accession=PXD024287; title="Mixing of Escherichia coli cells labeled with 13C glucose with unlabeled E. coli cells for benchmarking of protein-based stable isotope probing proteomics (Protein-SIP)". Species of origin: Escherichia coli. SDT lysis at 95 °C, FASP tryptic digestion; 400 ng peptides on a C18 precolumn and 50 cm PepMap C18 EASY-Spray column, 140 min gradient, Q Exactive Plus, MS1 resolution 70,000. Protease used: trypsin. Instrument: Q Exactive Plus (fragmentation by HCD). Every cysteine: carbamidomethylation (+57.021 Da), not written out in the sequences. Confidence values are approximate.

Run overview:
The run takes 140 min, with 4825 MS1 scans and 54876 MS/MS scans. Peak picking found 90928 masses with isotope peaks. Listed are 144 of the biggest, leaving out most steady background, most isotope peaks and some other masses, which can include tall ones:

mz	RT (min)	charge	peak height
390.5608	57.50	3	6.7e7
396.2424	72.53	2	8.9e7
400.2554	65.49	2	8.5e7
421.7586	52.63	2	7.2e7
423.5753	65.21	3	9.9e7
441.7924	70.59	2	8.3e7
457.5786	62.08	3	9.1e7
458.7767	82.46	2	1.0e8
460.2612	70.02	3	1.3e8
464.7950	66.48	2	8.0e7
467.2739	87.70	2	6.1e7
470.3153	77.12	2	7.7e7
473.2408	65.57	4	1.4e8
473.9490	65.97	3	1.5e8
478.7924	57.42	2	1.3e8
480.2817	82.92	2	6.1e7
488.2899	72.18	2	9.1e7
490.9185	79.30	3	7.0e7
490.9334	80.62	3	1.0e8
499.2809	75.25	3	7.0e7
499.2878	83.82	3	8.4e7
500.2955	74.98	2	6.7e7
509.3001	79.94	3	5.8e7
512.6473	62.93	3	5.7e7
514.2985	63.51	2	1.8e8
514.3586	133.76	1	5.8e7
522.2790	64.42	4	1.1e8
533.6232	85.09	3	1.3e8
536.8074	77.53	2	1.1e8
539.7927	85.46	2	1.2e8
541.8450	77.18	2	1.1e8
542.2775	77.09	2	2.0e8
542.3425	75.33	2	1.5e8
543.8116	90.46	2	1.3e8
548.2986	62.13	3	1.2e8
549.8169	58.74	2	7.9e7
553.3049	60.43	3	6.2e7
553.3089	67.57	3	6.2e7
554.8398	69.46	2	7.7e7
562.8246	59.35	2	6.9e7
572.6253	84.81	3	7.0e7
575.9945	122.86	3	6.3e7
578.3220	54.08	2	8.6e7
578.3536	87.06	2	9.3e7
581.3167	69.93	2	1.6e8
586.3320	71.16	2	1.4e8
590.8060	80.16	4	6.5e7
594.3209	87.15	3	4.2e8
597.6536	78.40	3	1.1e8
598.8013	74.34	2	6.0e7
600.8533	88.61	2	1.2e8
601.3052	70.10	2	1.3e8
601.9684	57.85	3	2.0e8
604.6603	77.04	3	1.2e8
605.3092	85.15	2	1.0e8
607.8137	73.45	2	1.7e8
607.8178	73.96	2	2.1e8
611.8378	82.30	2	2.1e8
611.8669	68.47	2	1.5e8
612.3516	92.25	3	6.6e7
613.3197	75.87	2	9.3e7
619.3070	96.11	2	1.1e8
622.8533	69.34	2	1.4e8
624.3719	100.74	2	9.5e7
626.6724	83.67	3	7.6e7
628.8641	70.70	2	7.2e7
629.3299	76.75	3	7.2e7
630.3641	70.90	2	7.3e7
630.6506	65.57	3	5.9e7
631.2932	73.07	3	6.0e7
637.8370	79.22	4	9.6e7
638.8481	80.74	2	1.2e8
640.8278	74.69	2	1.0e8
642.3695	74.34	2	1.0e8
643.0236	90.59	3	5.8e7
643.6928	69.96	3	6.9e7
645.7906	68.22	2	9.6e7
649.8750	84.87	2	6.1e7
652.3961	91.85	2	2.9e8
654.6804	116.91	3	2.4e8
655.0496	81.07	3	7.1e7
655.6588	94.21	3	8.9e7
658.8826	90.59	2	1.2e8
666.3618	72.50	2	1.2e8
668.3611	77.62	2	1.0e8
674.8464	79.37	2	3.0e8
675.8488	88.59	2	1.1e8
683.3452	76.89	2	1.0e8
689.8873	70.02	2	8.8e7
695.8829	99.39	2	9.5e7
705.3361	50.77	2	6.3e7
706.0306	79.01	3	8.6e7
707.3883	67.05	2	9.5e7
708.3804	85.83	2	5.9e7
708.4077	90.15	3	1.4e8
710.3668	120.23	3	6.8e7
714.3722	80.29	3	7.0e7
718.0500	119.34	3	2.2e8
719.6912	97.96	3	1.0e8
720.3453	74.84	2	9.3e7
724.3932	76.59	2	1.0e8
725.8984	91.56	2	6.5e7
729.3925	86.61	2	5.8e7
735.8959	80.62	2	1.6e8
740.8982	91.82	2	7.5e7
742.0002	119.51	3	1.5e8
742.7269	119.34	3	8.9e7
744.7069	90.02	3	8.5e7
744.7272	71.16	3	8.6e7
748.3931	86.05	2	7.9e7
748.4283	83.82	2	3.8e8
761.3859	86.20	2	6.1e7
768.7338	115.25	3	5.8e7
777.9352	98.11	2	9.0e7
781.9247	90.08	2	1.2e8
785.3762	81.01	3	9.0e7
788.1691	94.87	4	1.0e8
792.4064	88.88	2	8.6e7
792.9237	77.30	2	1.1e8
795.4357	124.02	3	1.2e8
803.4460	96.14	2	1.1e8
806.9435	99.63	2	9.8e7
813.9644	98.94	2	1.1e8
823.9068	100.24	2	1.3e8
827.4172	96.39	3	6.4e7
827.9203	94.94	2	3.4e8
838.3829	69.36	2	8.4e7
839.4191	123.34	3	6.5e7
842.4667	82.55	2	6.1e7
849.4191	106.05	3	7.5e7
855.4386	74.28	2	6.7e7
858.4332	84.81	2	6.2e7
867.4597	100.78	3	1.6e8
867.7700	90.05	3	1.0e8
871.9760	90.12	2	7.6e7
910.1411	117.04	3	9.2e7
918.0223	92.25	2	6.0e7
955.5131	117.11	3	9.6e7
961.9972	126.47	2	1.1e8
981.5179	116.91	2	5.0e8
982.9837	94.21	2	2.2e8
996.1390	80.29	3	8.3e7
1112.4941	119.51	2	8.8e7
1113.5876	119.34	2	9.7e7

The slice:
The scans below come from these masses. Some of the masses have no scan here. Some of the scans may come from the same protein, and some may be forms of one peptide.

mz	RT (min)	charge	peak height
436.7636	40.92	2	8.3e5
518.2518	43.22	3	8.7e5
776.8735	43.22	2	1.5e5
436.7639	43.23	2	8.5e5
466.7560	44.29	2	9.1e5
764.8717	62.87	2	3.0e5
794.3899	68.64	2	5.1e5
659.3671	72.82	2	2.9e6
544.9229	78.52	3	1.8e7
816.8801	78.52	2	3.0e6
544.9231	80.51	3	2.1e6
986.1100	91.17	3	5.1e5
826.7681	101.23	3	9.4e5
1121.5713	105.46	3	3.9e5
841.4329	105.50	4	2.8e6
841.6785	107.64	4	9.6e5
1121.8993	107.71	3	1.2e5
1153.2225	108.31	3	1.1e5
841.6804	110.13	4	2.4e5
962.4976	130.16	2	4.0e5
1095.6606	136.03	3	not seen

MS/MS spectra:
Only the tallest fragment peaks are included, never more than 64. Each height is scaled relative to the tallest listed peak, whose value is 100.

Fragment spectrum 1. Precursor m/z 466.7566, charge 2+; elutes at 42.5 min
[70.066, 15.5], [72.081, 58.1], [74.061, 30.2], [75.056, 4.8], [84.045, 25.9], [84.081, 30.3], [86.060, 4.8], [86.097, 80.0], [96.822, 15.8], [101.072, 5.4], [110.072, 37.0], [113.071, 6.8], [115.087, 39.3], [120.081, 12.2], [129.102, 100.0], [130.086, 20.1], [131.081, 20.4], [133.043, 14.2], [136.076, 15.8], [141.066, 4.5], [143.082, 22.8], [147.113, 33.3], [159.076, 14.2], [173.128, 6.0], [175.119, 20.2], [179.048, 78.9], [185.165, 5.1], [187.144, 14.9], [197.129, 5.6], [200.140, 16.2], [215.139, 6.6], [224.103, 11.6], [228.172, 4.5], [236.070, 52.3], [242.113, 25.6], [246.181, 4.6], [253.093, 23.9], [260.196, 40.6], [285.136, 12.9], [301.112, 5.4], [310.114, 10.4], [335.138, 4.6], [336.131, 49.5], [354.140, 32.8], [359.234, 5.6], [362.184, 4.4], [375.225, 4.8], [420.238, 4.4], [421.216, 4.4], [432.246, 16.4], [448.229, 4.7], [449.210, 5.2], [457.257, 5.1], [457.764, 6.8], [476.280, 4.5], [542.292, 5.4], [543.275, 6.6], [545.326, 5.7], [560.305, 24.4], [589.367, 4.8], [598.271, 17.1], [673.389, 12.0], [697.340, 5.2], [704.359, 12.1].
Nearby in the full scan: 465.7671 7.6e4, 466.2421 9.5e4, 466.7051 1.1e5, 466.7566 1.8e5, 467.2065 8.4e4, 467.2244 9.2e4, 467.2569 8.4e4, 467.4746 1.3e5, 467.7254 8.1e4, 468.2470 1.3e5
Marked peaks: y1-18 at 129.10, immonium L/I at 86.10, y2 at 260.20, y1 at 147.11, immonium K-17 at 84.08, immonium T at 74.06, immonium Q-17 at 84.05, b3-18 at 242.11, y5 at 560.31, a2 at 131.08, y1-17 at 130.09, y4 at 432.25, b2 at 159.08, y6 at 673.39, y5-17 at 543.28, int(QGD) at 301.11, y5-18 at 542.29, immonium Q at 101.07, y3 at 375.23, b2-18 at 141.07
Peptide call: GTTLQGDLK
Estimated confidence: 99%

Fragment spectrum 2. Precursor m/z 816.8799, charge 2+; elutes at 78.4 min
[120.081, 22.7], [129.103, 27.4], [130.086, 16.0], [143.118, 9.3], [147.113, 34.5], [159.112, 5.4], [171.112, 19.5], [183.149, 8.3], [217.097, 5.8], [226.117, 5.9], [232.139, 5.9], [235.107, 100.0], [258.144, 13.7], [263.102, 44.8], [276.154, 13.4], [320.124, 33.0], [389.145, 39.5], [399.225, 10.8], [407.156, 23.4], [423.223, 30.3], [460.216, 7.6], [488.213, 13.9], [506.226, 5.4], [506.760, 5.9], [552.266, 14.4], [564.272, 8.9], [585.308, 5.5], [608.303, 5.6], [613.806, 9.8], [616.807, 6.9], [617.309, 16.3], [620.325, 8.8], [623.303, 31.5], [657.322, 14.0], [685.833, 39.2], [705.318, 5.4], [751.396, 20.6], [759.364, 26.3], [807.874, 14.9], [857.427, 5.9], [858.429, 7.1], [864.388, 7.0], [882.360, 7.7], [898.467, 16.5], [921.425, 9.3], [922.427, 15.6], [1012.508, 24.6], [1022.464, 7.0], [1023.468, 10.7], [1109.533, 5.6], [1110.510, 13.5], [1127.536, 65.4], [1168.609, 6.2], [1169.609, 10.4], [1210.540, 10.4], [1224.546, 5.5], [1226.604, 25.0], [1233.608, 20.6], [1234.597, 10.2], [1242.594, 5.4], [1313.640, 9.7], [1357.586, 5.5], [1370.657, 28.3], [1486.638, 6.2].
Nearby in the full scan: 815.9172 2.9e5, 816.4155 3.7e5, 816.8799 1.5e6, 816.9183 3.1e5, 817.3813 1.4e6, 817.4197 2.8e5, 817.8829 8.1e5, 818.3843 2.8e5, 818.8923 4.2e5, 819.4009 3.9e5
Marked peaks: a2 at 235.11, y9 at 1127.54, b2 at 263.10, b4-18 at 389.15, y12^2 at 685.83, y1 at 147.11, b3 at 320.12, y5 at 623.30, y3 at 423.22, y12 at 1370.66, y1-18 at 129.10, y13^2 at 759.36, y10 at 1226.60, y8 at 1012.51, b4 at 407.16, immonium F at 120.08, y6 at 751.40, y7 at 898.47, y1-17 at 130.09, p-18^2 at 807.87, y4 at 552.27, y11^2 at 657.32, b5-18 at 488.21, y2-18 at 258.14, y9-17 at 1110.51, y2 at 276.15, b11 at 1210.54, y10^2 at 613.81, y11 at 1313.64, y9^2 at 564.27, b8 at 882.36, b13 at 1486.64, y8^2 at 506.76, y9-18 at 1109.53, b5 at 506.23
Peptide call: DFGSVDNFKAEFEK
Estimated confidence: 99%

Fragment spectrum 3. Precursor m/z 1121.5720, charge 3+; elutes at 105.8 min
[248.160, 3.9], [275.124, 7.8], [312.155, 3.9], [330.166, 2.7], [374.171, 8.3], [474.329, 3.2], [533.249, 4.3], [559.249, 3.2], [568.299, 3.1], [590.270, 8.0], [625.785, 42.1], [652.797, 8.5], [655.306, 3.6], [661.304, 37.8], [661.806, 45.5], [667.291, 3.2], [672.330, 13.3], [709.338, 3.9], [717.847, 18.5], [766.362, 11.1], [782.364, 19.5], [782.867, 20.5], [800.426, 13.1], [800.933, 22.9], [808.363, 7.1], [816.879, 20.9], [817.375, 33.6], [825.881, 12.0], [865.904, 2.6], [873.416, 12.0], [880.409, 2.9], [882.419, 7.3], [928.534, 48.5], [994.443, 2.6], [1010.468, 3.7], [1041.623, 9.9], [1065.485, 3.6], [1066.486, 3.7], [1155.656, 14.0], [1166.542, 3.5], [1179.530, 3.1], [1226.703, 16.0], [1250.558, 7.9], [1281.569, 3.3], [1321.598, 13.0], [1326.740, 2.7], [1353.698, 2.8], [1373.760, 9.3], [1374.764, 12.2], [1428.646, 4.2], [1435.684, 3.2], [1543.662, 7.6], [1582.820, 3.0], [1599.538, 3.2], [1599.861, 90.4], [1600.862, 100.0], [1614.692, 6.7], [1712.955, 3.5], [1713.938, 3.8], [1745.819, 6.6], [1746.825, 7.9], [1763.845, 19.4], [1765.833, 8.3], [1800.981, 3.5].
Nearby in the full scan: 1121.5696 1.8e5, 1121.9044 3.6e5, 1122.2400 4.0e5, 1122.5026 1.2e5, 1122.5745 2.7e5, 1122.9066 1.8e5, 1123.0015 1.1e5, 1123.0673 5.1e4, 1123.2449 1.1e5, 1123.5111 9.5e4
Marked peaks: y14 isotope at 1600.86, y14 at 1599.86, y8 at 928.53, b12^2 isotope at 661.81, b11^2 at 625.79, b12^2 at 661.30, b15-17^2 at 817.38, y14^2 isotope at 800.93, b15-18^2 at 816.88, b14^2 isotope at 782.87, b14^2 at 782.36, b16 at 1763.85, b13^2 at 717.85, y11 at 1226.70, y10 at 1155.66, int(PEFANL) at 672.33, y14^2 at 800.43, b12 at 1321.60, y12 isotope at 1374.76, b15^2 at 825.88, b16-18^2 at 873.42, b6 at 766.36, y9 at 1041.62, y12 at 1373.76, b12-17^2 at 652.80, int(PEF) at 374.17, b10^2 at 590.27, b11 at 1250.56, b16-17 at 1746.83, b2 at 275.12, b16^2 at 882.42, b16-18 at 1745.82, b9^2 at 533.25, y2 at 248.16, b13-17^2 at 709.34, int(LES-18) at 312.16, b9 isotope at 1066.49, b9 at 1065.49, y15 at 1712.96, b5 at 667.29, int(PEFAN) at 559.25, y4 at 474.33, b10 at 1179.53, int(PVEEL) at 568.30, y14-17 at 1582.82, b7 at 880.41, int(LES) at 330.17, b8 at 994.44
Peptide call: HHQTYVNNANAALESLPEFANLPVEELITK
Estimated confidence: 99%

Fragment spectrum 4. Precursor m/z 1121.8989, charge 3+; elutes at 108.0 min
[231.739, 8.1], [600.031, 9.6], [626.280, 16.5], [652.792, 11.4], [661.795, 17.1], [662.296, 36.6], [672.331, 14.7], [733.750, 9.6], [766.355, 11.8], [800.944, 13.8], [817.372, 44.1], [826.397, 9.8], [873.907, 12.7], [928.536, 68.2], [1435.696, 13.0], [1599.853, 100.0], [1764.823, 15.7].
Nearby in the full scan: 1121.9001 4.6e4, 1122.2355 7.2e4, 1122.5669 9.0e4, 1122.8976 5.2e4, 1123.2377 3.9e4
Marked peaks: y14 at 1599.85, y8 at 928.54, b15-18^2 at 817.37, b12^2 at 661.80, b11^2 at 626.28, b16 at 1764.82, int(PEFANL) at 672.33, b13 at 1435.70, b16-18^2 at 873.91, b6 at 766.36, b12-18^2 at 652.79
Peptide call: HHQTYVNN(deam)ANAALESLPEFANLPVEELITK
Estimated confidence: 20%
Close rivals: HHQTYVN(deam)NANAALESLPEFANLPVEELITK (20%); HHQTYVNNAN(deam)AALESLPEFANLPVEELITK (15%); something unlisted (45%)

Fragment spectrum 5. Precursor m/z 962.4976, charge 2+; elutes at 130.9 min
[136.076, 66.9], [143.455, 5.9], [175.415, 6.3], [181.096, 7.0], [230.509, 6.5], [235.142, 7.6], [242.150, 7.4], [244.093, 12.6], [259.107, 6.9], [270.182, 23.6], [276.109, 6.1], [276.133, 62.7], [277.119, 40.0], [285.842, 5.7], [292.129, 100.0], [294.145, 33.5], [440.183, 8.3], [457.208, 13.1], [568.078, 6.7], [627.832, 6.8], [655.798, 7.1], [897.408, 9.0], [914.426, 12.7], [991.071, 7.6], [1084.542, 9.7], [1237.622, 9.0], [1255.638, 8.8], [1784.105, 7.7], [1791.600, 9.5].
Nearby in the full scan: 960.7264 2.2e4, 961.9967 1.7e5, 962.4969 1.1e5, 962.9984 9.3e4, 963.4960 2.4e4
Marked peaks: no assignments
Peptide call: no peptide assigned

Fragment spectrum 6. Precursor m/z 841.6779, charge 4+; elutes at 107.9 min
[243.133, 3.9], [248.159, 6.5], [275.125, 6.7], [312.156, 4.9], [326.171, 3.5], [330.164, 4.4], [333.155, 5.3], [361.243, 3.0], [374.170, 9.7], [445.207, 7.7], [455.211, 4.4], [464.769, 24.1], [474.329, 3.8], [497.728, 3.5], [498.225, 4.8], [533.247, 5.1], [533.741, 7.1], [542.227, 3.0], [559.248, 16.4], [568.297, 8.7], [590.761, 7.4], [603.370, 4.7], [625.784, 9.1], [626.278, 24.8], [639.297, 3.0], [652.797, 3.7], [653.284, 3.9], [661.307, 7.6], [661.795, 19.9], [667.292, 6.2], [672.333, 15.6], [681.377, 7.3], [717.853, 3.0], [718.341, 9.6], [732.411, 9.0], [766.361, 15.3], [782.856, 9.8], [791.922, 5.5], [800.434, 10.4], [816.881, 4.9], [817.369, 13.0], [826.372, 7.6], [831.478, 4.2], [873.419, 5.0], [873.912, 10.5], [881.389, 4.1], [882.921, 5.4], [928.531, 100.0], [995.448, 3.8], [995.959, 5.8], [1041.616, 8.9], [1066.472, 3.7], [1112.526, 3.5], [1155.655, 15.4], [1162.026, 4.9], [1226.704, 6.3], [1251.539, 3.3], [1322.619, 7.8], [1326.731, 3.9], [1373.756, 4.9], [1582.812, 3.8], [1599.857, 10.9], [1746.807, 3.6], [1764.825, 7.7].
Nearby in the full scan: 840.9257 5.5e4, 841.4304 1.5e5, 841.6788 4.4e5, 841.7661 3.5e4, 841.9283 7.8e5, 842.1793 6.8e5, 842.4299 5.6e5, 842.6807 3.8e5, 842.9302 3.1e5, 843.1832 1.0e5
Against scan 3, this peptide measures about 0.99 Da heavier. Shared peaks include scan 3's y4, y8, y9, y10, y11, y12, y14 and y14^2. Shifted by that mass, divided by the ion's charge: scan 3's b7 to 881.39, b9 to 1066.47, b9^2 to 533.74, b10^2 to 590.76, b11 to 1251.54.
Marked peaks: y8 at 928.53, b11^2 at 626.28, y8^2 at 464.77, b12^2 at 661.80, int(PEFAN) at 559.25, int(PEFANL) at 672.33, y10 at 1155.66, b6 at 766.36, b15-18^2 at 817.37, y14 at 1599.86, b16-18^2 at 873.91, y14^2 at 800.43, b14^2 at 782.86, int(PEF) at 374.17, b13^2 at 718.34, y6 at 732.41, y9 at 1041.62, int(PVEEL) at 568.30, b16 at 1764.83, int(PEFA) at 445.21, b15^2 at 826.37, b10^2 at 590.76, int(PVEELI) at 681.38, b9^2 at 533.74, b2 at 275.13, y2 at 248.16, y11 at 1226.70, b5 at 667.29, b18^2 at 995.96, y14-17^2 at 791.92, b16^2 at 882.92, int(FAN) at 333.16, b21^2 at 1162.03, int(LES-18) at 312.16, y12 at 1373.76, b8^2 at 498.23, y5 at 603.37, int(PVEE) at 455.21, int(LES) at 330.16, y7 at 831.48, b7 at 881.39, int(LE) at 243.13, b12-17^2 at 653.28, y4 at 474.33, y14-17 at 1582.81, b9 at 1066.47, b12-18^2 at 652.80, b16-18 at 1746.81, int(PVE) at 326.17, b11 at 1251.54, a5 at 639.30, y3 at 361.24
Peptide call: HHQTYVN(deam)NANAALESLPEFANLPVEELITK
Estimated confidence: 85%
Close rivals: HHQTYVNN(deam)ANAALESLPEFANLPVEELITK (10%); HHQTYVNNAN(deam)AALESLPEFANLPVEELITK (5%)

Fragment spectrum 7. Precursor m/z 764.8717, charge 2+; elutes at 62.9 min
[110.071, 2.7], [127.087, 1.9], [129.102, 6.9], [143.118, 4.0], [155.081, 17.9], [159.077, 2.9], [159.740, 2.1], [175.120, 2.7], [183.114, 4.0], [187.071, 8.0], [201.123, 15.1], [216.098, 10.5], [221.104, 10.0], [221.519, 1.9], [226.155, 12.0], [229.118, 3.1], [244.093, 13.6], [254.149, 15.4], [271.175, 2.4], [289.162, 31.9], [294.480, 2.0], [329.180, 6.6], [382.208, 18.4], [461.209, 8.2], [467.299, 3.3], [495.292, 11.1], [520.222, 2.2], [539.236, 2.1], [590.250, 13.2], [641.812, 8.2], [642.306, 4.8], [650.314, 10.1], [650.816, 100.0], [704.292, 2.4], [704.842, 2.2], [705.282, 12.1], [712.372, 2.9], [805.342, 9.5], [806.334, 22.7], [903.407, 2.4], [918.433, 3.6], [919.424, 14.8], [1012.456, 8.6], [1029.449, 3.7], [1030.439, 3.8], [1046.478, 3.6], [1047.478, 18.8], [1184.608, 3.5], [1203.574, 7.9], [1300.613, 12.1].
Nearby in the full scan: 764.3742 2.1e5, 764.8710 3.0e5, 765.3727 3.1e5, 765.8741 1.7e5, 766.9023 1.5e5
Marked peaks: y12^2 isotope at 650.82, y2 at 289.16, y9 isotope at 1047.48, int(PGVQ) at 382.21, int(VPG) at 254.15, a2 at 201.12, y5 at 590.25, int(PGVQL) at 495.29, y12^2 at 650.31, y7 at 805.34, y12-17^2 at 641.81, y4 at 461.21, int(LTN) at 329.18, y9-17 at 1029.45, y8 at 918.43, y9 at 1046.48, b2 at 229.12, y1 at 175.12, y6 at 704.29
Peptide call: EVPGVQLTNEGDNR selected as M+1
Estimated confidence: 90%

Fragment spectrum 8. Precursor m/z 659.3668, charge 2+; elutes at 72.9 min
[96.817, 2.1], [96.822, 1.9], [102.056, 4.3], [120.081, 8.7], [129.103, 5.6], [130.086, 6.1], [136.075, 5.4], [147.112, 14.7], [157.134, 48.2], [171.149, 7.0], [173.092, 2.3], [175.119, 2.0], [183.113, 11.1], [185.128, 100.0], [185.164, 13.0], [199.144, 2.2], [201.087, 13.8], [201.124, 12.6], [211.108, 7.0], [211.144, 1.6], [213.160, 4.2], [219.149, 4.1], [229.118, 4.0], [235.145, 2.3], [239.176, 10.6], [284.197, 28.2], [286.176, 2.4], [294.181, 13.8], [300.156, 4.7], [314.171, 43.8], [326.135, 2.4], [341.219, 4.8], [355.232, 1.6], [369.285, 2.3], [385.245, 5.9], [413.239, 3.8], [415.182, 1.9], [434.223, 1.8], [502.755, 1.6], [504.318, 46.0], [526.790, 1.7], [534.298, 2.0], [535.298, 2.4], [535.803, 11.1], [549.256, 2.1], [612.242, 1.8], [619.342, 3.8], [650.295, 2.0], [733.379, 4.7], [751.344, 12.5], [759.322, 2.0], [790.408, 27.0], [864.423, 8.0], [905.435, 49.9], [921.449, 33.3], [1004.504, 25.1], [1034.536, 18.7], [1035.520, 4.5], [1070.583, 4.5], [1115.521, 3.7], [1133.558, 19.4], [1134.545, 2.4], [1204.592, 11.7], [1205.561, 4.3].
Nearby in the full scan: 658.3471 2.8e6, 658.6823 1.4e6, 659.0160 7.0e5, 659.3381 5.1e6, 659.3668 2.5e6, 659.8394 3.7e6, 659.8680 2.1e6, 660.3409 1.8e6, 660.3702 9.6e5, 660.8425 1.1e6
Marked peaks: b2 at 185.13, a2 at 157.13, y9 at 921.45, b3 at 284.20, y10 at 1034.54, y1 at 147.11, int(VI-28) at 185.16, y2-17 at 201.12, y7 at 751.34, y8 at 864.42, y1-17 at 130.09, int(IGLT) at 385.25, y1-18 at 129.10, int(AVIG) at 341.22, int(VI) at 213.16, int(TA) at 173.09, y5 at 549.26, y6 at 650.30, y4 at 434.22
Peptide call: IAVIGLTTDDTAK
Estimated confidence: 99%
Another precursor seems to contribute: IAEVDGNDPLFK, 2+, precursor 659.34. Ions: y2 at 294.18, b3 at 314.17, b4 at 413.24, y4 at 504.32, y5 at 619.34, y7 at 790.41, y8 at 905.44, y9 at 1004.50

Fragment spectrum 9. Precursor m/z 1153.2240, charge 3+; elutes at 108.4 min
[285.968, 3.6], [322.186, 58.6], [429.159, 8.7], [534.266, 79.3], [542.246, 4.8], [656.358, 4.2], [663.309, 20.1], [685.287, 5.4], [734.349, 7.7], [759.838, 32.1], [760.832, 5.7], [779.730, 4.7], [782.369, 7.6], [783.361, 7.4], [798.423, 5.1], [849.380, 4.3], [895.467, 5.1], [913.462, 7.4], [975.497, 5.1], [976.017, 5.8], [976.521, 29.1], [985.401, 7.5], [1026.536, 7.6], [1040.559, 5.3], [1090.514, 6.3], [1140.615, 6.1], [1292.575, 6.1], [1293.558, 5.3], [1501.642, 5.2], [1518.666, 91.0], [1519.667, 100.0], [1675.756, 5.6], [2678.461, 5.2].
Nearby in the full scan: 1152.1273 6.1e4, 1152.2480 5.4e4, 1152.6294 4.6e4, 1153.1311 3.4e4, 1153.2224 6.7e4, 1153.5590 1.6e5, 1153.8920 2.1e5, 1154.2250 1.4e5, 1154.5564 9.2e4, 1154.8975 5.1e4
Marked peaks: y13 isotope at 1519.67, y13 at 1518.67, y4 at 534.27, y2 at 322.19, y13^2 at 759.84, y5 at 663.31, int(PESD) at 429.16, y6 at 734.35, b9-18 at 782.37, b10 at 913.46, y9 at 1090.51, y11 at 1292.58, y13-17 at 1501.64, int(PESDL) at 542.25, y7 at 849.38
Peptide call: EVAAEGGSVLLLSGGDINTGVPESDLQDAEPDFR
Estimated confidence: 90%

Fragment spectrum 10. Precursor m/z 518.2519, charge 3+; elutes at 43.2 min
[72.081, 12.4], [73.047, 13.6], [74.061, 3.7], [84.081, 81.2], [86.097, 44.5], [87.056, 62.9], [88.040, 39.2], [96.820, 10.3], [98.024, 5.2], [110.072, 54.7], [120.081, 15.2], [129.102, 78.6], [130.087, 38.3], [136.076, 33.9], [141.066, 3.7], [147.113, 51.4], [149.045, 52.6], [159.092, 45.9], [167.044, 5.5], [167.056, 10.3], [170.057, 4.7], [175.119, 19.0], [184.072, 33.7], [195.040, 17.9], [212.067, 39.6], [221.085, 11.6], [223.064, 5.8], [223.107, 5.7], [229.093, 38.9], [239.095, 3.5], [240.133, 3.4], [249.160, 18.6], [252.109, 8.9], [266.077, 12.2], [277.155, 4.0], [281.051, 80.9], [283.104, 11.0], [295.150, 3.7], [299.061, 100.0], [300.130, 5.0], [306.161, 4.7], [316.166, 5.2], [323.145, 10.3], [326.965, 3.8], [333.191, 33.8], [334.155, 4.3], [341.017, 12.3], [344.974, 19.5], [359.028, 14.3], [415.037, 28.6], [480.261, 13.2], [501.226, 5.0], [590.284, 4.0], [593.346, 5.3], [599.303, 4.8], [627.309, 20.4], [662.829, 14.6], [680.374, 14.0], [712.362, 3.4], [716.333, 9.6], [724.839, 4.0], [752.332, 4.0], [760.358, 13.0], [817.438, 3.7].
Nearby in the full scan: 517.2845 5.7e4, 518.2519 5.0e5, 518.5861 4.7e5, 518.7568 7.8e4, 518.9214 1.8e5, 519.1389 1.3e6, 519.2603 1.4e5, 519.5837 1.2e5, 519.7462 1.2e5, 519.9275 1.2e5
Marked peaks: immonium K-17 at 84.08, y1-18 at 129.10, a1 at 87.06, immonium H at 110.07, y1 at 147.11, immonium W at 159.09, immonium L/I at 86.10, b2-17 at 212.07, b2 at 229.09, y1-17 at 130.09, y2 at 333.19, y11^2 at 627.31, immonium F at 120.08, y12^2 at 662.83, y5 at 680.37, y3 at 480.26, b3-17 at 283.10, int(HAN) at 323.15, int(GGH) at 252.11, y4 at 593.35, y2-17 at 316.17, b3 at 300.13, y10-17^2 at 590.28, y1^2 at 74.06, y6 at 817.44
Peptide call: NNAGGHANHSLFWK
Estimated confidence: 99%

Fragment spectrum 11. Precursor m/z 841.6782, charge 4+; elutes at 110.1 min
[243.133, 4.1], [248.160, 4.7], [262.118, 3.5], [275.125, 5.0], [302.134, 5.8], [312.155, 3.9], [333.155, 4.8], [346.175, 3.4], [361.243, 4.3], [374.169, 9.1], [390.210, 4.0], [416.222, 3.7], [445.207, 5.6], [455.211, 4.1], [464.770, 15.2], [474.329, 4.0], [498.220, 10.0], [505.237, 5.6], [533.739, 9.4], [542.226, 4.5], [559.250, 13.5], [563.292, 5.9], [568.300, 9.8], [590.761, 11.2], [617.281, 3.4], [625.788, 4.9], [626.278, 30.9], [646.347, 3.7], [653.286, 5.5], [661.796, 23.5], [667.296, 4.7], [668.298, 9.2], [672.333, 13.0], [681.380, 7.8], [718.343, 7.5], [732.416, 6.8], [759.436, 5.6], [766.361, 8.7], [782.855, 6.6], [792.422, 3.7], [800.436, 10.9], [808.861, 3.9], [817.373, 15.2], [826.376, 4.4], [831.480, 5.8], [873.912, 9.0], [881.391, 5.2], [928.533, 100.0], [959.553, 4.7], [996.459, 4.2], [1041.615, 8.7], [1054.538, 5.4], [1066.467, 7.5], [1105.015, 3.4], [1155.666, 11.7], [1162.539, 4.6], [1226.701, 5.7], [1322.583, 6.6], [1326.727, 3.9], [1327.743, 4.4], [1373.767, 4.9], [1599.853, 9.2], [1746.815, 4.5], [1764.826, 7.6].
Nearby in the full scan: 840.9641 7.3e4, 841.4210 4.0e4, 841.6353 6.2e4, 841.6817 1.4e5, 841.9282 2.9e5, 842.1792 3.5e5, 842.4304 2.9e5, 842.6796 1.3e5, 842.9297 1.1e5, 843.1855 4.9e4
Same precursor as scan 6, but 2 min later. The peaks in common include that scan's y8, y8^2, y9, y10, y11, y12, y14 and y14^2.
Marked peaks: y8 at 928.53, b11^2 at 626.28, b12^2 at 661.80, b15-18^2 at 817.37, y8^2 at 464.77, int(PEFAN) at 559.25, int(PEFANL) at 672.33, y10 at 1155.67, b10^2 at 590.76, y14^2 at 800.44, b8^2 at 498.22, int(PVEEL) at 568.30, b9^2 at 533.74, y14 at 1599.85, int(PEF) at 374.17, b16-18^2 at 873.91, b6 at 766.36, y9 at 1041.62, int(PVEELI) at 681.38, b16 at 1764.83, b9 at 1066.47, b13^2 at 718.34, y6 at 732.42, b14^2 at 782.86, b12 at 1322.58, y7 at 831.48, y11 at 1226.70, int(PEFA) at 445.21, b12-17^2 at 653.29, b7 at 881.39, b2 at 275.13, y12 at 1373.77, int(FAN) at 333.16, y2 at 248.16, b5 at 667.30, b16-18 at 1746.82, b15^2 at 826.38, y3 at 361.24, int(LE) at 243.13, int(PVEE) at 455.21, y4 at 474.33, b20^2 at 1105.02
Peptide call: HHQTYVN(deam)NANAALESLPEFANLPVEELITK
Estimated confidence: 90%
Close rivals: HHQTYVNN(deam)ANAALESLPEFANLPVEELITK (10%)

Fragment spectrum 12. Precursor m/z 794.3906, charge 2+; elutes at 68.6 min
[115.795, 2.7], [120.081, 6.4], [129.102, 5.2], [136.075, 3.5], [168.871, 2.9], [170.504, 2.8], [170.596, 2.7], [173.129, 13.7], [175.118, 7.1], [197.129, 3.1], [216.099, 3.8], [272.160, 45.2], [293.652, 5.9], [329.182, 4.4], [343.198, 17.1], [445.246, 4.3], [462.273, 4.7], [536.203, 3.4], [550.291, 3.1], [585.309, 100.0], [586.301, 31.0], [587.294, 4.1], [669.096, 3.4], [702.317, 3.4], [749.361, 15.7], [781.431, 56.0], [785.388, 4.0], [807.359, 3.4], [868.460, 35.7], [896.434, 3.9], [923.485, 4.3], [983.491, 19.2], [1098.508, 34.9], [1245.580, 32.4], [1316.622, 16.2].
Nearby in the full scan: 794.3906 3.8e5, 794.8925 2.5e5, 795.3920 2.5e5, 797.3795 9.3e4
Marked peaks: y5 at 585.31, y7 at 781.43, b3 at 272.16, y8 at 868.46, y10 at 1098.51, y11 at 1245.58, y9 at 983.49, b4 at 343.20, y12 at 1316.62, y1 at 175.12, immonium F at 120.08, p-18^2 at 785.39, b8 at 807.36, int(PV) at 197.13
Peptide call: TGIAFDDSPVPAQNR
Estimated confidence: 99%

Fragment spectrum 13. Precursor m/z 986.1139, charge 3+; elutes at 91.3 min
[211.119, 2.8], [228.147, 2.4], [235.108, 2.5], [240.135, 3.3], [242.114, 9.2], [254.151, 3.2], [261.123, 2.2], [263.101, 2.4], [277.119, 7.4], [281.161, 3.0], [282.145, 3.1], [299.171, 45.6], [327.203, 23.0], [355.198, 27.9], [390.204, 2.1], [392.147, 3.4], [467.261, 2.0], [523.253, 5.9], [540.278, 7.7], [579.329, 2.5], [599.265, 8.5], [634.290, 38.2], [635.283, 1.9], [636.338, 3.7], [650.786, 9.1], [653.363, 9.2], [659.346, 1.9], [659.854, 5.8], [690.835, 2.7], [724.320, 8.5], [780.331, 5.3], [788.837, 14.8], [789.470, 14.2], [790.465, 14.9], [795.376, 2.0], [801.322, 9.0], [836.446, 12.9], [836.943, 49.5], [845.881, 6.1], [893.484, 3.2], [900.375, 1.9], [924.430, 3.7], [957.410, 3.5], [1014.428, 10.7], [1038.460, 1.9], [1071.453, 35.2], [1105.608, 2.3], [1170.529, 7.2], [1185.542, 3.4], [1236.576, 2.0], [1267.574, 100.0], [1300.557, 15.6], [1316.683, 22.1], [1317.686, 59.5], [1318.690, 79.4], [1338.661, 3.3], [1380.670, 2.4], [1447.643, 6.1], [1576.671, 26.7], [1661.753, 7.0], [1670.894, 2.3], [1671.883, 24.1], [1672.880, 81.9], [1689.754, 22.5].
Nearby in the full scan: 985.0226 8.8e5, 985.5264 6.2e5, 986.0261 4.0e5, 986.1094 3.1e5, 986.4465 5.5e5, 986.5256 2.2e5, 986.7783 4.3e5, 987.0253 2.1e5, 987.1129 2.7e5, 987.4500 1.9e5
Marked peaks: y12 at 1267.57, y12^2 at 634.29, y10 at 1071.45, b13 at 1576.67, b14 at 1689.75, b11 at 1300.56, b13^2 at 788.84, y9 at 1014.43, b11^2 at 650.79, y6 at 801.32, y4 at 599.27, b12^2 at 724.32, y11 at 1170.53, a14 at 1661.75, b12 at 1447.64, b13-17^2 at 780.33, b8 at 924.43, y8 at 957.41, int(DFE) at 392.15, b10 at 1185.54, int(PVG) at 254.15, b2-17 at 211.12, y13^2 at 690.84, y13 at 1380.67, b2 at 228.15, int(FEI) at 390.20, b7 at 795.38, int(PVGGGV) at 467.26, b9 at 1038.46, y7 at 900.38
Peptide call: ARPYSGYENFDFEIPVGGGVSDCYTR
Estimated confidence: 99%
Another precursor seems to contribute: NAIPSGIPDESVPLYLQR, 2+, precursor 985.02. Ions: b3 at 299.17, b6 at 540.28, y4 at 579.33, b7 at 653.36, y11 at 1316.68

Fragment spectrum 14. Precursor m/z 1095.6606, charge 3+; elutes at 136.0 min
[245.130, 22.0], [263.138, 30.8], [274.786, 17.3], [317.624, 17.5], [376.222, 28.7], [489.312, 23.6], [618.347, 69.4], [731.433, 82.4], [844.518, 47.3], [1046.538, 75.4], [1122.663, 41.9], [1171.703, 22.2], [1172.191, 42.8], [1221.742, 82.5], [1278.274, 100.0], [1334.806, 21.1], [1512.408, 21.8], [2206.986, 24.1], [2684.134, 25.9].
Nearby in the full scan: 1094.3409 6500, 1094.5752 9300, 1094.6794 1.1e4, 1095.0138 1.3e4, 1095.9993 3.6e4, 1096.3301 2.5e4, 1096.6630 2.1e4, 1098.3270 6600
Marked peaks: no assignments
Peptide call: not identified

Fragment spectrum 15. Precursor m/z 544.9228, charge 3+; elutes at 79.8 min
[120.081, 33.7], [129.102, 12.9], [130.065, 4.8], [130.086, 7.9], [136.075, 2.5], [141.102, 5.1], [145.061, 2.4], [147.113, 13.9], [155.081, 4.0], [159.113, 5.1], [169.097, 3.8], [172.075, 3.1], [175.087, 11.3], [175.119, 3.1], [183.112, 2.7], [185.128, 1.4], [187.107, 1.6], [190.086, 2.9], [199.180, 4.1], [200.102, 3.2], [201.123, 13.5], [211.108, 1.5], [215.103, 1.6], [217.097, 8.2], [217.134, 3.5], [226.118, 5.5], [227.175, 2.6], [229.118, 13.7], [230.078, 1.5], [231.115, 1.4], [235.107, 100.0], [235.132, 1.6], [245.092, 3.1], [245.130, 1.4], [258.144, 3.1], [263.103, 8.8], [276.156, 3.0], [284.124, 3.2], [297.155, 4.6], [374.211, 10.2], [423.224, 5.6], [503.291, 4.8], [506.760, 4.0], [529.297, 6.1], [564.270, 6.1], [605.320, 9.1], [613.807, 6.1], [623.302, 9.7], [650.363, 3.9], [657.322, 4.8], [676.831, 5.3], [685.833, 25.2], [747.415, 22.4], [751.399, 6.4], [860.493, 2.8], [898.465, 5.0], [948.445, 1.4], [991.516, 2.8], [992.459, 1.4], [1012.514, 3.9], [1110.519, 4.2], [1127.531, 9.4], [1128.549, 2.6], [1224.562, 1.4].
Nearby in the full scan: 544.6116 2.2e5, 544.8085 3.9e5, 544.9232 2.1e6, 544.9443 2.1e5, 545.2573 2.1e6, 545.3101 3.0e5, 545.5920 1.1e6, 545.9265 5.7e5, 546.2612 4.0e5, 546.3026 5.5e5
The same neutral mass as scan 2, at another charge. Recurring here: that scan's y7, y8, y8^2, y9, y9^2, y10^2, y11^2 and y12^2.
Marked peaks: a2 at 235.11, immonium F at 120.08, y12^2 at 685.83, y1 at 147.11, y1-18 at 129.10, y5 at 623.30, y9 at 1127.53, b2 at 263.10, y1-17 at 130.09, y6 at 751.40, y9^2 at 564.27, y10^2 at 613.81, y3 at 423.22, y12-18^2 at 676.83, int(SV-28) at 159.11, y7 at 898.47, y11^2 at 657.32, y9-17 at 1110.52, y8^2 at 506.76, y8 at 1012.51, int(SV-18) at 169.10, b2-18 at 245.09, y2-18 at 258.14, y2 at 276.16, int(GS) at 145.06, int(SV) at 187.11, int(VD) at 215.10, int(DN) at 230.08
Peptide call: DFGSVDNFKAEFEK
Estimated confidence: 99%
Another precursor seems to contribute: EVIPFGASLR, 2+, precursor 544.81. Ions: y1 at 175.12, b2 at 229.12, y5 at 503.29, y6 at 650.36, y7 at 747.42, y8 at 860.49

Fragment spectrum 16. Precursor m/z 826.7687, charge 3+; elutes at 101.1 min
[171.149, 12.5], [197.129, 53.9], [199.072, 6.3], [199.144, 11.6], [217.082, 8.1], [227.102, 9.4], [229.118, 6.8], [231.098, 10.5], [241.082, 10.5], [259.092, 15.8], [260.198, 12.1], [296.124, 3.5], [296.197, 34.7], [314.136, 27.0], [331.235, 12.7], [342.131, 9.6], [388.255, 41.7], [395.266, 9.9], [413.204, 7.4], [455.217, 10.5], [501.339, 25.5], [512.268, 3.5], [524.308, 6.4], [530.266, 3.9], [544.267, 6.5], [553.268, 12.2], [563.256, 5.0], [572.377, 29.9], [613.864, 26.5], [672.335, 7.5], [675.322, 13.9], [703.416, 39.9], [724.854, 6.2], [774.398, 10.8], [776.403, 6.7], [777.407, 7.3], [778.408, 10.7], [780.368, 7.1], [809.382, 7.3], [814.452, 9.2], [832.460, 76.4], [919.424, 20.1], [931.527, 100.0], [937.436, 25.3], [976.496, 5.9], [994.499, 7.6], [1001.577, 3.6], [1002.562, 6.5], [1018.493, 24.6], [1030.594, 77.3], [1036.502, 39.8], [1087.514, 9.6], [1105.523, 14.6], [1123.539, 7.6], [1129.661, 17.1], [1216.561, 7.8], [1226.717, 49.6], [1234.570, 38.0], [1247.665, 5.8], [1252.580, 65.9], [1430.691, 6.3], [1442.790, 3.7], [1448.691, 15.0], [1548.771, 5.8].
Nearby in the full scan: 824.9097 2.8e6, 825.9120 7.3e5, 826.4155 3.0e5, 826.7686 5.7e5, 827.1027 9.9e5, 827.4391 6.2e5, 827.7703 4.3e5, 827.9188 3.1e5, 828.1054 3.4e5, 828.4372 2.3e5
Marked peaks: y9 at 931.53, y10 at 1030.59, y8 at 832.46, b12 at 1252.58, int(PV) at 197.13, y12 at 1226.72, y4 at 388.26, y7 at 703.42, b10 at 1036.50, b12-18 at 1234.57, int(PVV) at 296.20, y6 at 572.38, int(SEP) at 314.14, y12^2 at 613.86, y5 at 501.34, b9 at 937.44, b10-18 at 1018.49, b9-18 at 919.42, y11 at 1129.66, b2 at 259.09, b14 at 1448.69, b11-18 at 1105.52, b13^2 at 675.32, y3 at 331.24, int(VV-28) at 171.15, b11-18^2 at 553.27, y2 at 260.20, int(VV) at 199.14, b4-18 at 455.22, b2-18 at 241.08, a2 at 231.10, int(PVVV) at 395.27, b3-18 at 342.13, int(EP) at 227.10, y8-18 at 814.45, int(SE) at 217.08, b11 at 1123.54, int(VSEP) at 413.20, b7 at 809.38, int(VE) at 229.12, b5 at 544.27, int(PVVVE) at 524.31, b14-18 at 1430.69, int(SE-18) at 199.07, b14^2 at 724.85, y14 at 1442.79, int(SEP-18) at 296.12
Peptide call: EETLAQHGAVSEPVVVEMAIGALK
Estimated confidence: 99%

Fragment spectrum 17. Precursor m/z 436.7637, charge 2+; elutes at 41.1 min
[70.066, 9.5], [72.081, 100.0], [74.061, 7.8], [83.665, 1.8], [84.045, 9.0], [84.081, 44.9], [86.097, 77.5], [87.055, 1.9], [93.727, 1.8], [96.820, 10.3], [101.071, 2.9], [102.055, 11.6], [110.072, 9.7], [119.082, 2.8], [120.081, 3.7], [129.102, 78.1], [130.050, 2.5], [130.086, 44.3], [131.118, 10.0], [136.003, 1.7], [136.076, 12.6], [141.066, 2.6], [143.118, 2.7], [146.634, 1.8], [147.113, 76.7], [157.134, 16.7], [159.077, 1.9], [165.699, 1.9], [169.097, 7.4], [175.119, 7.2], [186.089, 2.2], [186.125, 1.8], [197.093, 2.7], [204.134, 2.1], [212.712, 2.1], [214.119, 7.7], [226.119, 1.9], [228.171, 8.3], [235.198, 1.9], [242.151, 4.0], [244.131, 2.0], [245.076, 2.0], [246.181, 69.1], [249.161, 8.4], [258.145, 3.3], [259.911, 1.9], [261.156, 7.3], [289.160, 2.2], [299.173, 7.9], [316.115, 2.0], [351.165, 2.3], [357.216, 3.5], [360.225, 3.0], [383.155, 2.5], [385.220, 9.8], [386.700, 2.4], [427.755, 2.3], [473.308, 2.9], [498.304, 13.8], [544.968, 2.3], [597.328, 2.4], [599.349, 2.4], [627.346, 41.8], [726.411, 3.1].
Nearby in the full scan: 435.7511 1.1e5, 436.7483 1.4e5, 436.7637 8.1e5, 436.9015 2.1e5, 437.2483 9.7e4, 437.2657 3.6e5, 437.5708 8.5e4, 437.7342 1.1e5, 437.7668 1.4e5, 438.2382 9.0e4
Marked peaks: immonium V at 72.08, y1-18 at 129.10, immonium L/I at 86.10, y1 at 147.11, y2 at 246.18, immonium K-17 at 84.08, y1-17 at 130.09, b5 at 627.35, b4 at 498.30, immonium E at 102.06, b3 at 385.22, immonium E-18 at 84.05, y2-18 at 228.17, y3-18 at 357.22, b6 at 726.41, a5 at 599.35, p-18^2 at 427.76
Peptide call: RVEIEVK
Estimated confidence: 60%
Close rivals: something unlisted (40%)

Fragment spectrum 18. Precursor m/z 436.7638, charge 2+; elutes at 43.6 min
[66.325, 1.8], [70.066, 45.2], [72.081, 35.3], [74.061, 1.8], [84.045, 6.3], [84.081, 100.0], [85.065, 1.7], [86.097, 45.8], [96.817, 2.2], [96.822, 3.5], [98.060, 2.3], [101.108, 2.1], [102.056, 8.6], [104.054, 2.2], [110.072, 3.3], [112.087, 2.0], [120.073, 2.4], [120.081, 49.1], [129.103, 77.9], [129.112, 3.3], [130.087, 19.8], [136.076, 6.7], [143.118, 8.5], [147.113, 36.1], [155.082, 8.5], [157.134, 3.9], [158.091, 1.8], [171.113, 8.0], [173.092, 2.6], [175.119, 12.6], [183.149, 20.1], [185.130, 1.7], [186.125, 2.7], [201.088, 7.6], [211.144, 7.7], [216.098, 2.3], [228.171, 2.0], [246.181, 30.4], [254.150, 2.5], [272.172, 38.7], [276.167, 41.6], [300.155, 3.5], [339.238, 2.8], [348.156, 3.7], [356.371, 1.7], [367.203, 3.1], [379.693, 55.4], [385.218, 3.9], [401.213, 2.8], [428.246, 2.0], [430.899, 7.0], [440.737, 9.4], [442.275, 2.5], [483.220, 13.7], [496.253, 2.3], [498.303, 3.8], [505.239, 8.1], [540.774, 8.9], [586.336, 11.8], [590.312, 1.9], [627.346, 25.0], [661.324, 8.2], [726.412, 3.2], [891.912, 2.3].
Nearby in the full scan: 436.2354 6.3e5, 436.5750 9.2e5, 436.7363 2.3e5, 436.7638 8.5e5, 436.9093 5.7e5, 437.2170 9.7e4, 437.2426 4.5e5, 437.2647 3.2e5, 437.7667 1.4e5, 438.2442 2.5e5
Marked peaks: immonium K-17 at 84.08, y1-18 at 129.10, immonium L/I at 86.10, y1 at 147.11, immonium V at 72.08, y2 at 246.18, b5 at 627.35, y1-17 at 130.09, immonium E at 102.06, immonium E-18 at 84.05, b3 at 385.22, b4 at 498.30, a1 at 129.11, b6 at 726.41, immonium K at 101.11, y2-18 at 228.17, p-17^2 at 428.25, immonium R-17 at 112.09
Peptide call: RVEIEVK
Estimated confidence: 60%
Close rivals: something unlisted (40%)

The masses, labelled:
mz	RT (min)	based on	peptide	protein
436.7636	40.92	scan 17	RVEIEVK (uncertain)	ompA, if the peptide is right
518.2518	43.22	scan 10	NNAGGHANHSLFWK	sodA
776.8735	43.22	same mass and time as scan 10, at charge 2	NNAGGHANHSLFWK	sodA
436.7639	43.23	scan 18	RVEIEVK (uncertain)	ompA, if the peptide is right
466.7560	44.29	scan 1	GTTLQGDLK	sodA
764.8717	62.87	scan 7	EVPGVQLTNEGDNR selected as M+1	cirA
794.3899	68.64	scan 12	TGIAFDDSPVPAQNR	fadL
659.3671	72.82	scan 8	IAVIGLTTDDTAK	ushA
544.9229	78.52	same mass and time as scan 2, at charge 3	DFGSVDNFKAEFEK	sodA
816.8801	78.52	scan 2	DFGSVDNFKAEFEK	sodA
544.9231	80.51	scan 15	DFGSVDNFKAEFEK	sodA
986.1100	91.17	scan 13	ARPYSGYENFDFEIPVGGGVSDCYTR	nuoC
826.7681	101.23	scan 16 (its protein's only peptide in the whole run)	EETLAQHGAVSEPVVVEMAIGALK	pncC (rests on one peptide)
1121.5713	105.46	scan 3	HHQTYVNNANAALESLPEFANLPVEELITK	sodA
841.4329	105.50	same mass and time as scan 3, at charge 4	HHQTYVNNANAALESLPEFANLPVEELITK	sodA
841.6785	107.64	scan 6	HHQTYVN(deam)NANAALESLPEFANLPVEELITK (site uncertain)	sodA
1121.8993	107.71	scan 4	HHQTYVNN(deam)ANAALESLPEFANLPVEELITK (only a guess)	sodA, if the peptide is right
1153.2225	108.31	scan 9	EVAAEGGSVLLLSGGDINTGVPESDLQDAEPDFR	ushA
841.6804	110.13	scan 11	HHQTYVN(deam)NANAALESLPEFANLPVEELITK (site uncertain)	sodA
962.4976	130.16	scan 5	unlabelled	-
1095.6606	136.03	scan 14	unlabelled	-

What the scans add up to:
- Scans 1, 2, 3, 6, 10, 11 and 15: 4 peptides of Superoxide dismutase [Mn] (sodA, P66828). These scans cover residues 31-60, 74-87, 92-100 and 106-119 of its 206 residues. Scan 4 may belong here too.
- Scans 8 and 9: 2 peptides of Protein UshA (ushA, P07024). These scans cover residues 69-102 and 165-177 of its 550 residues.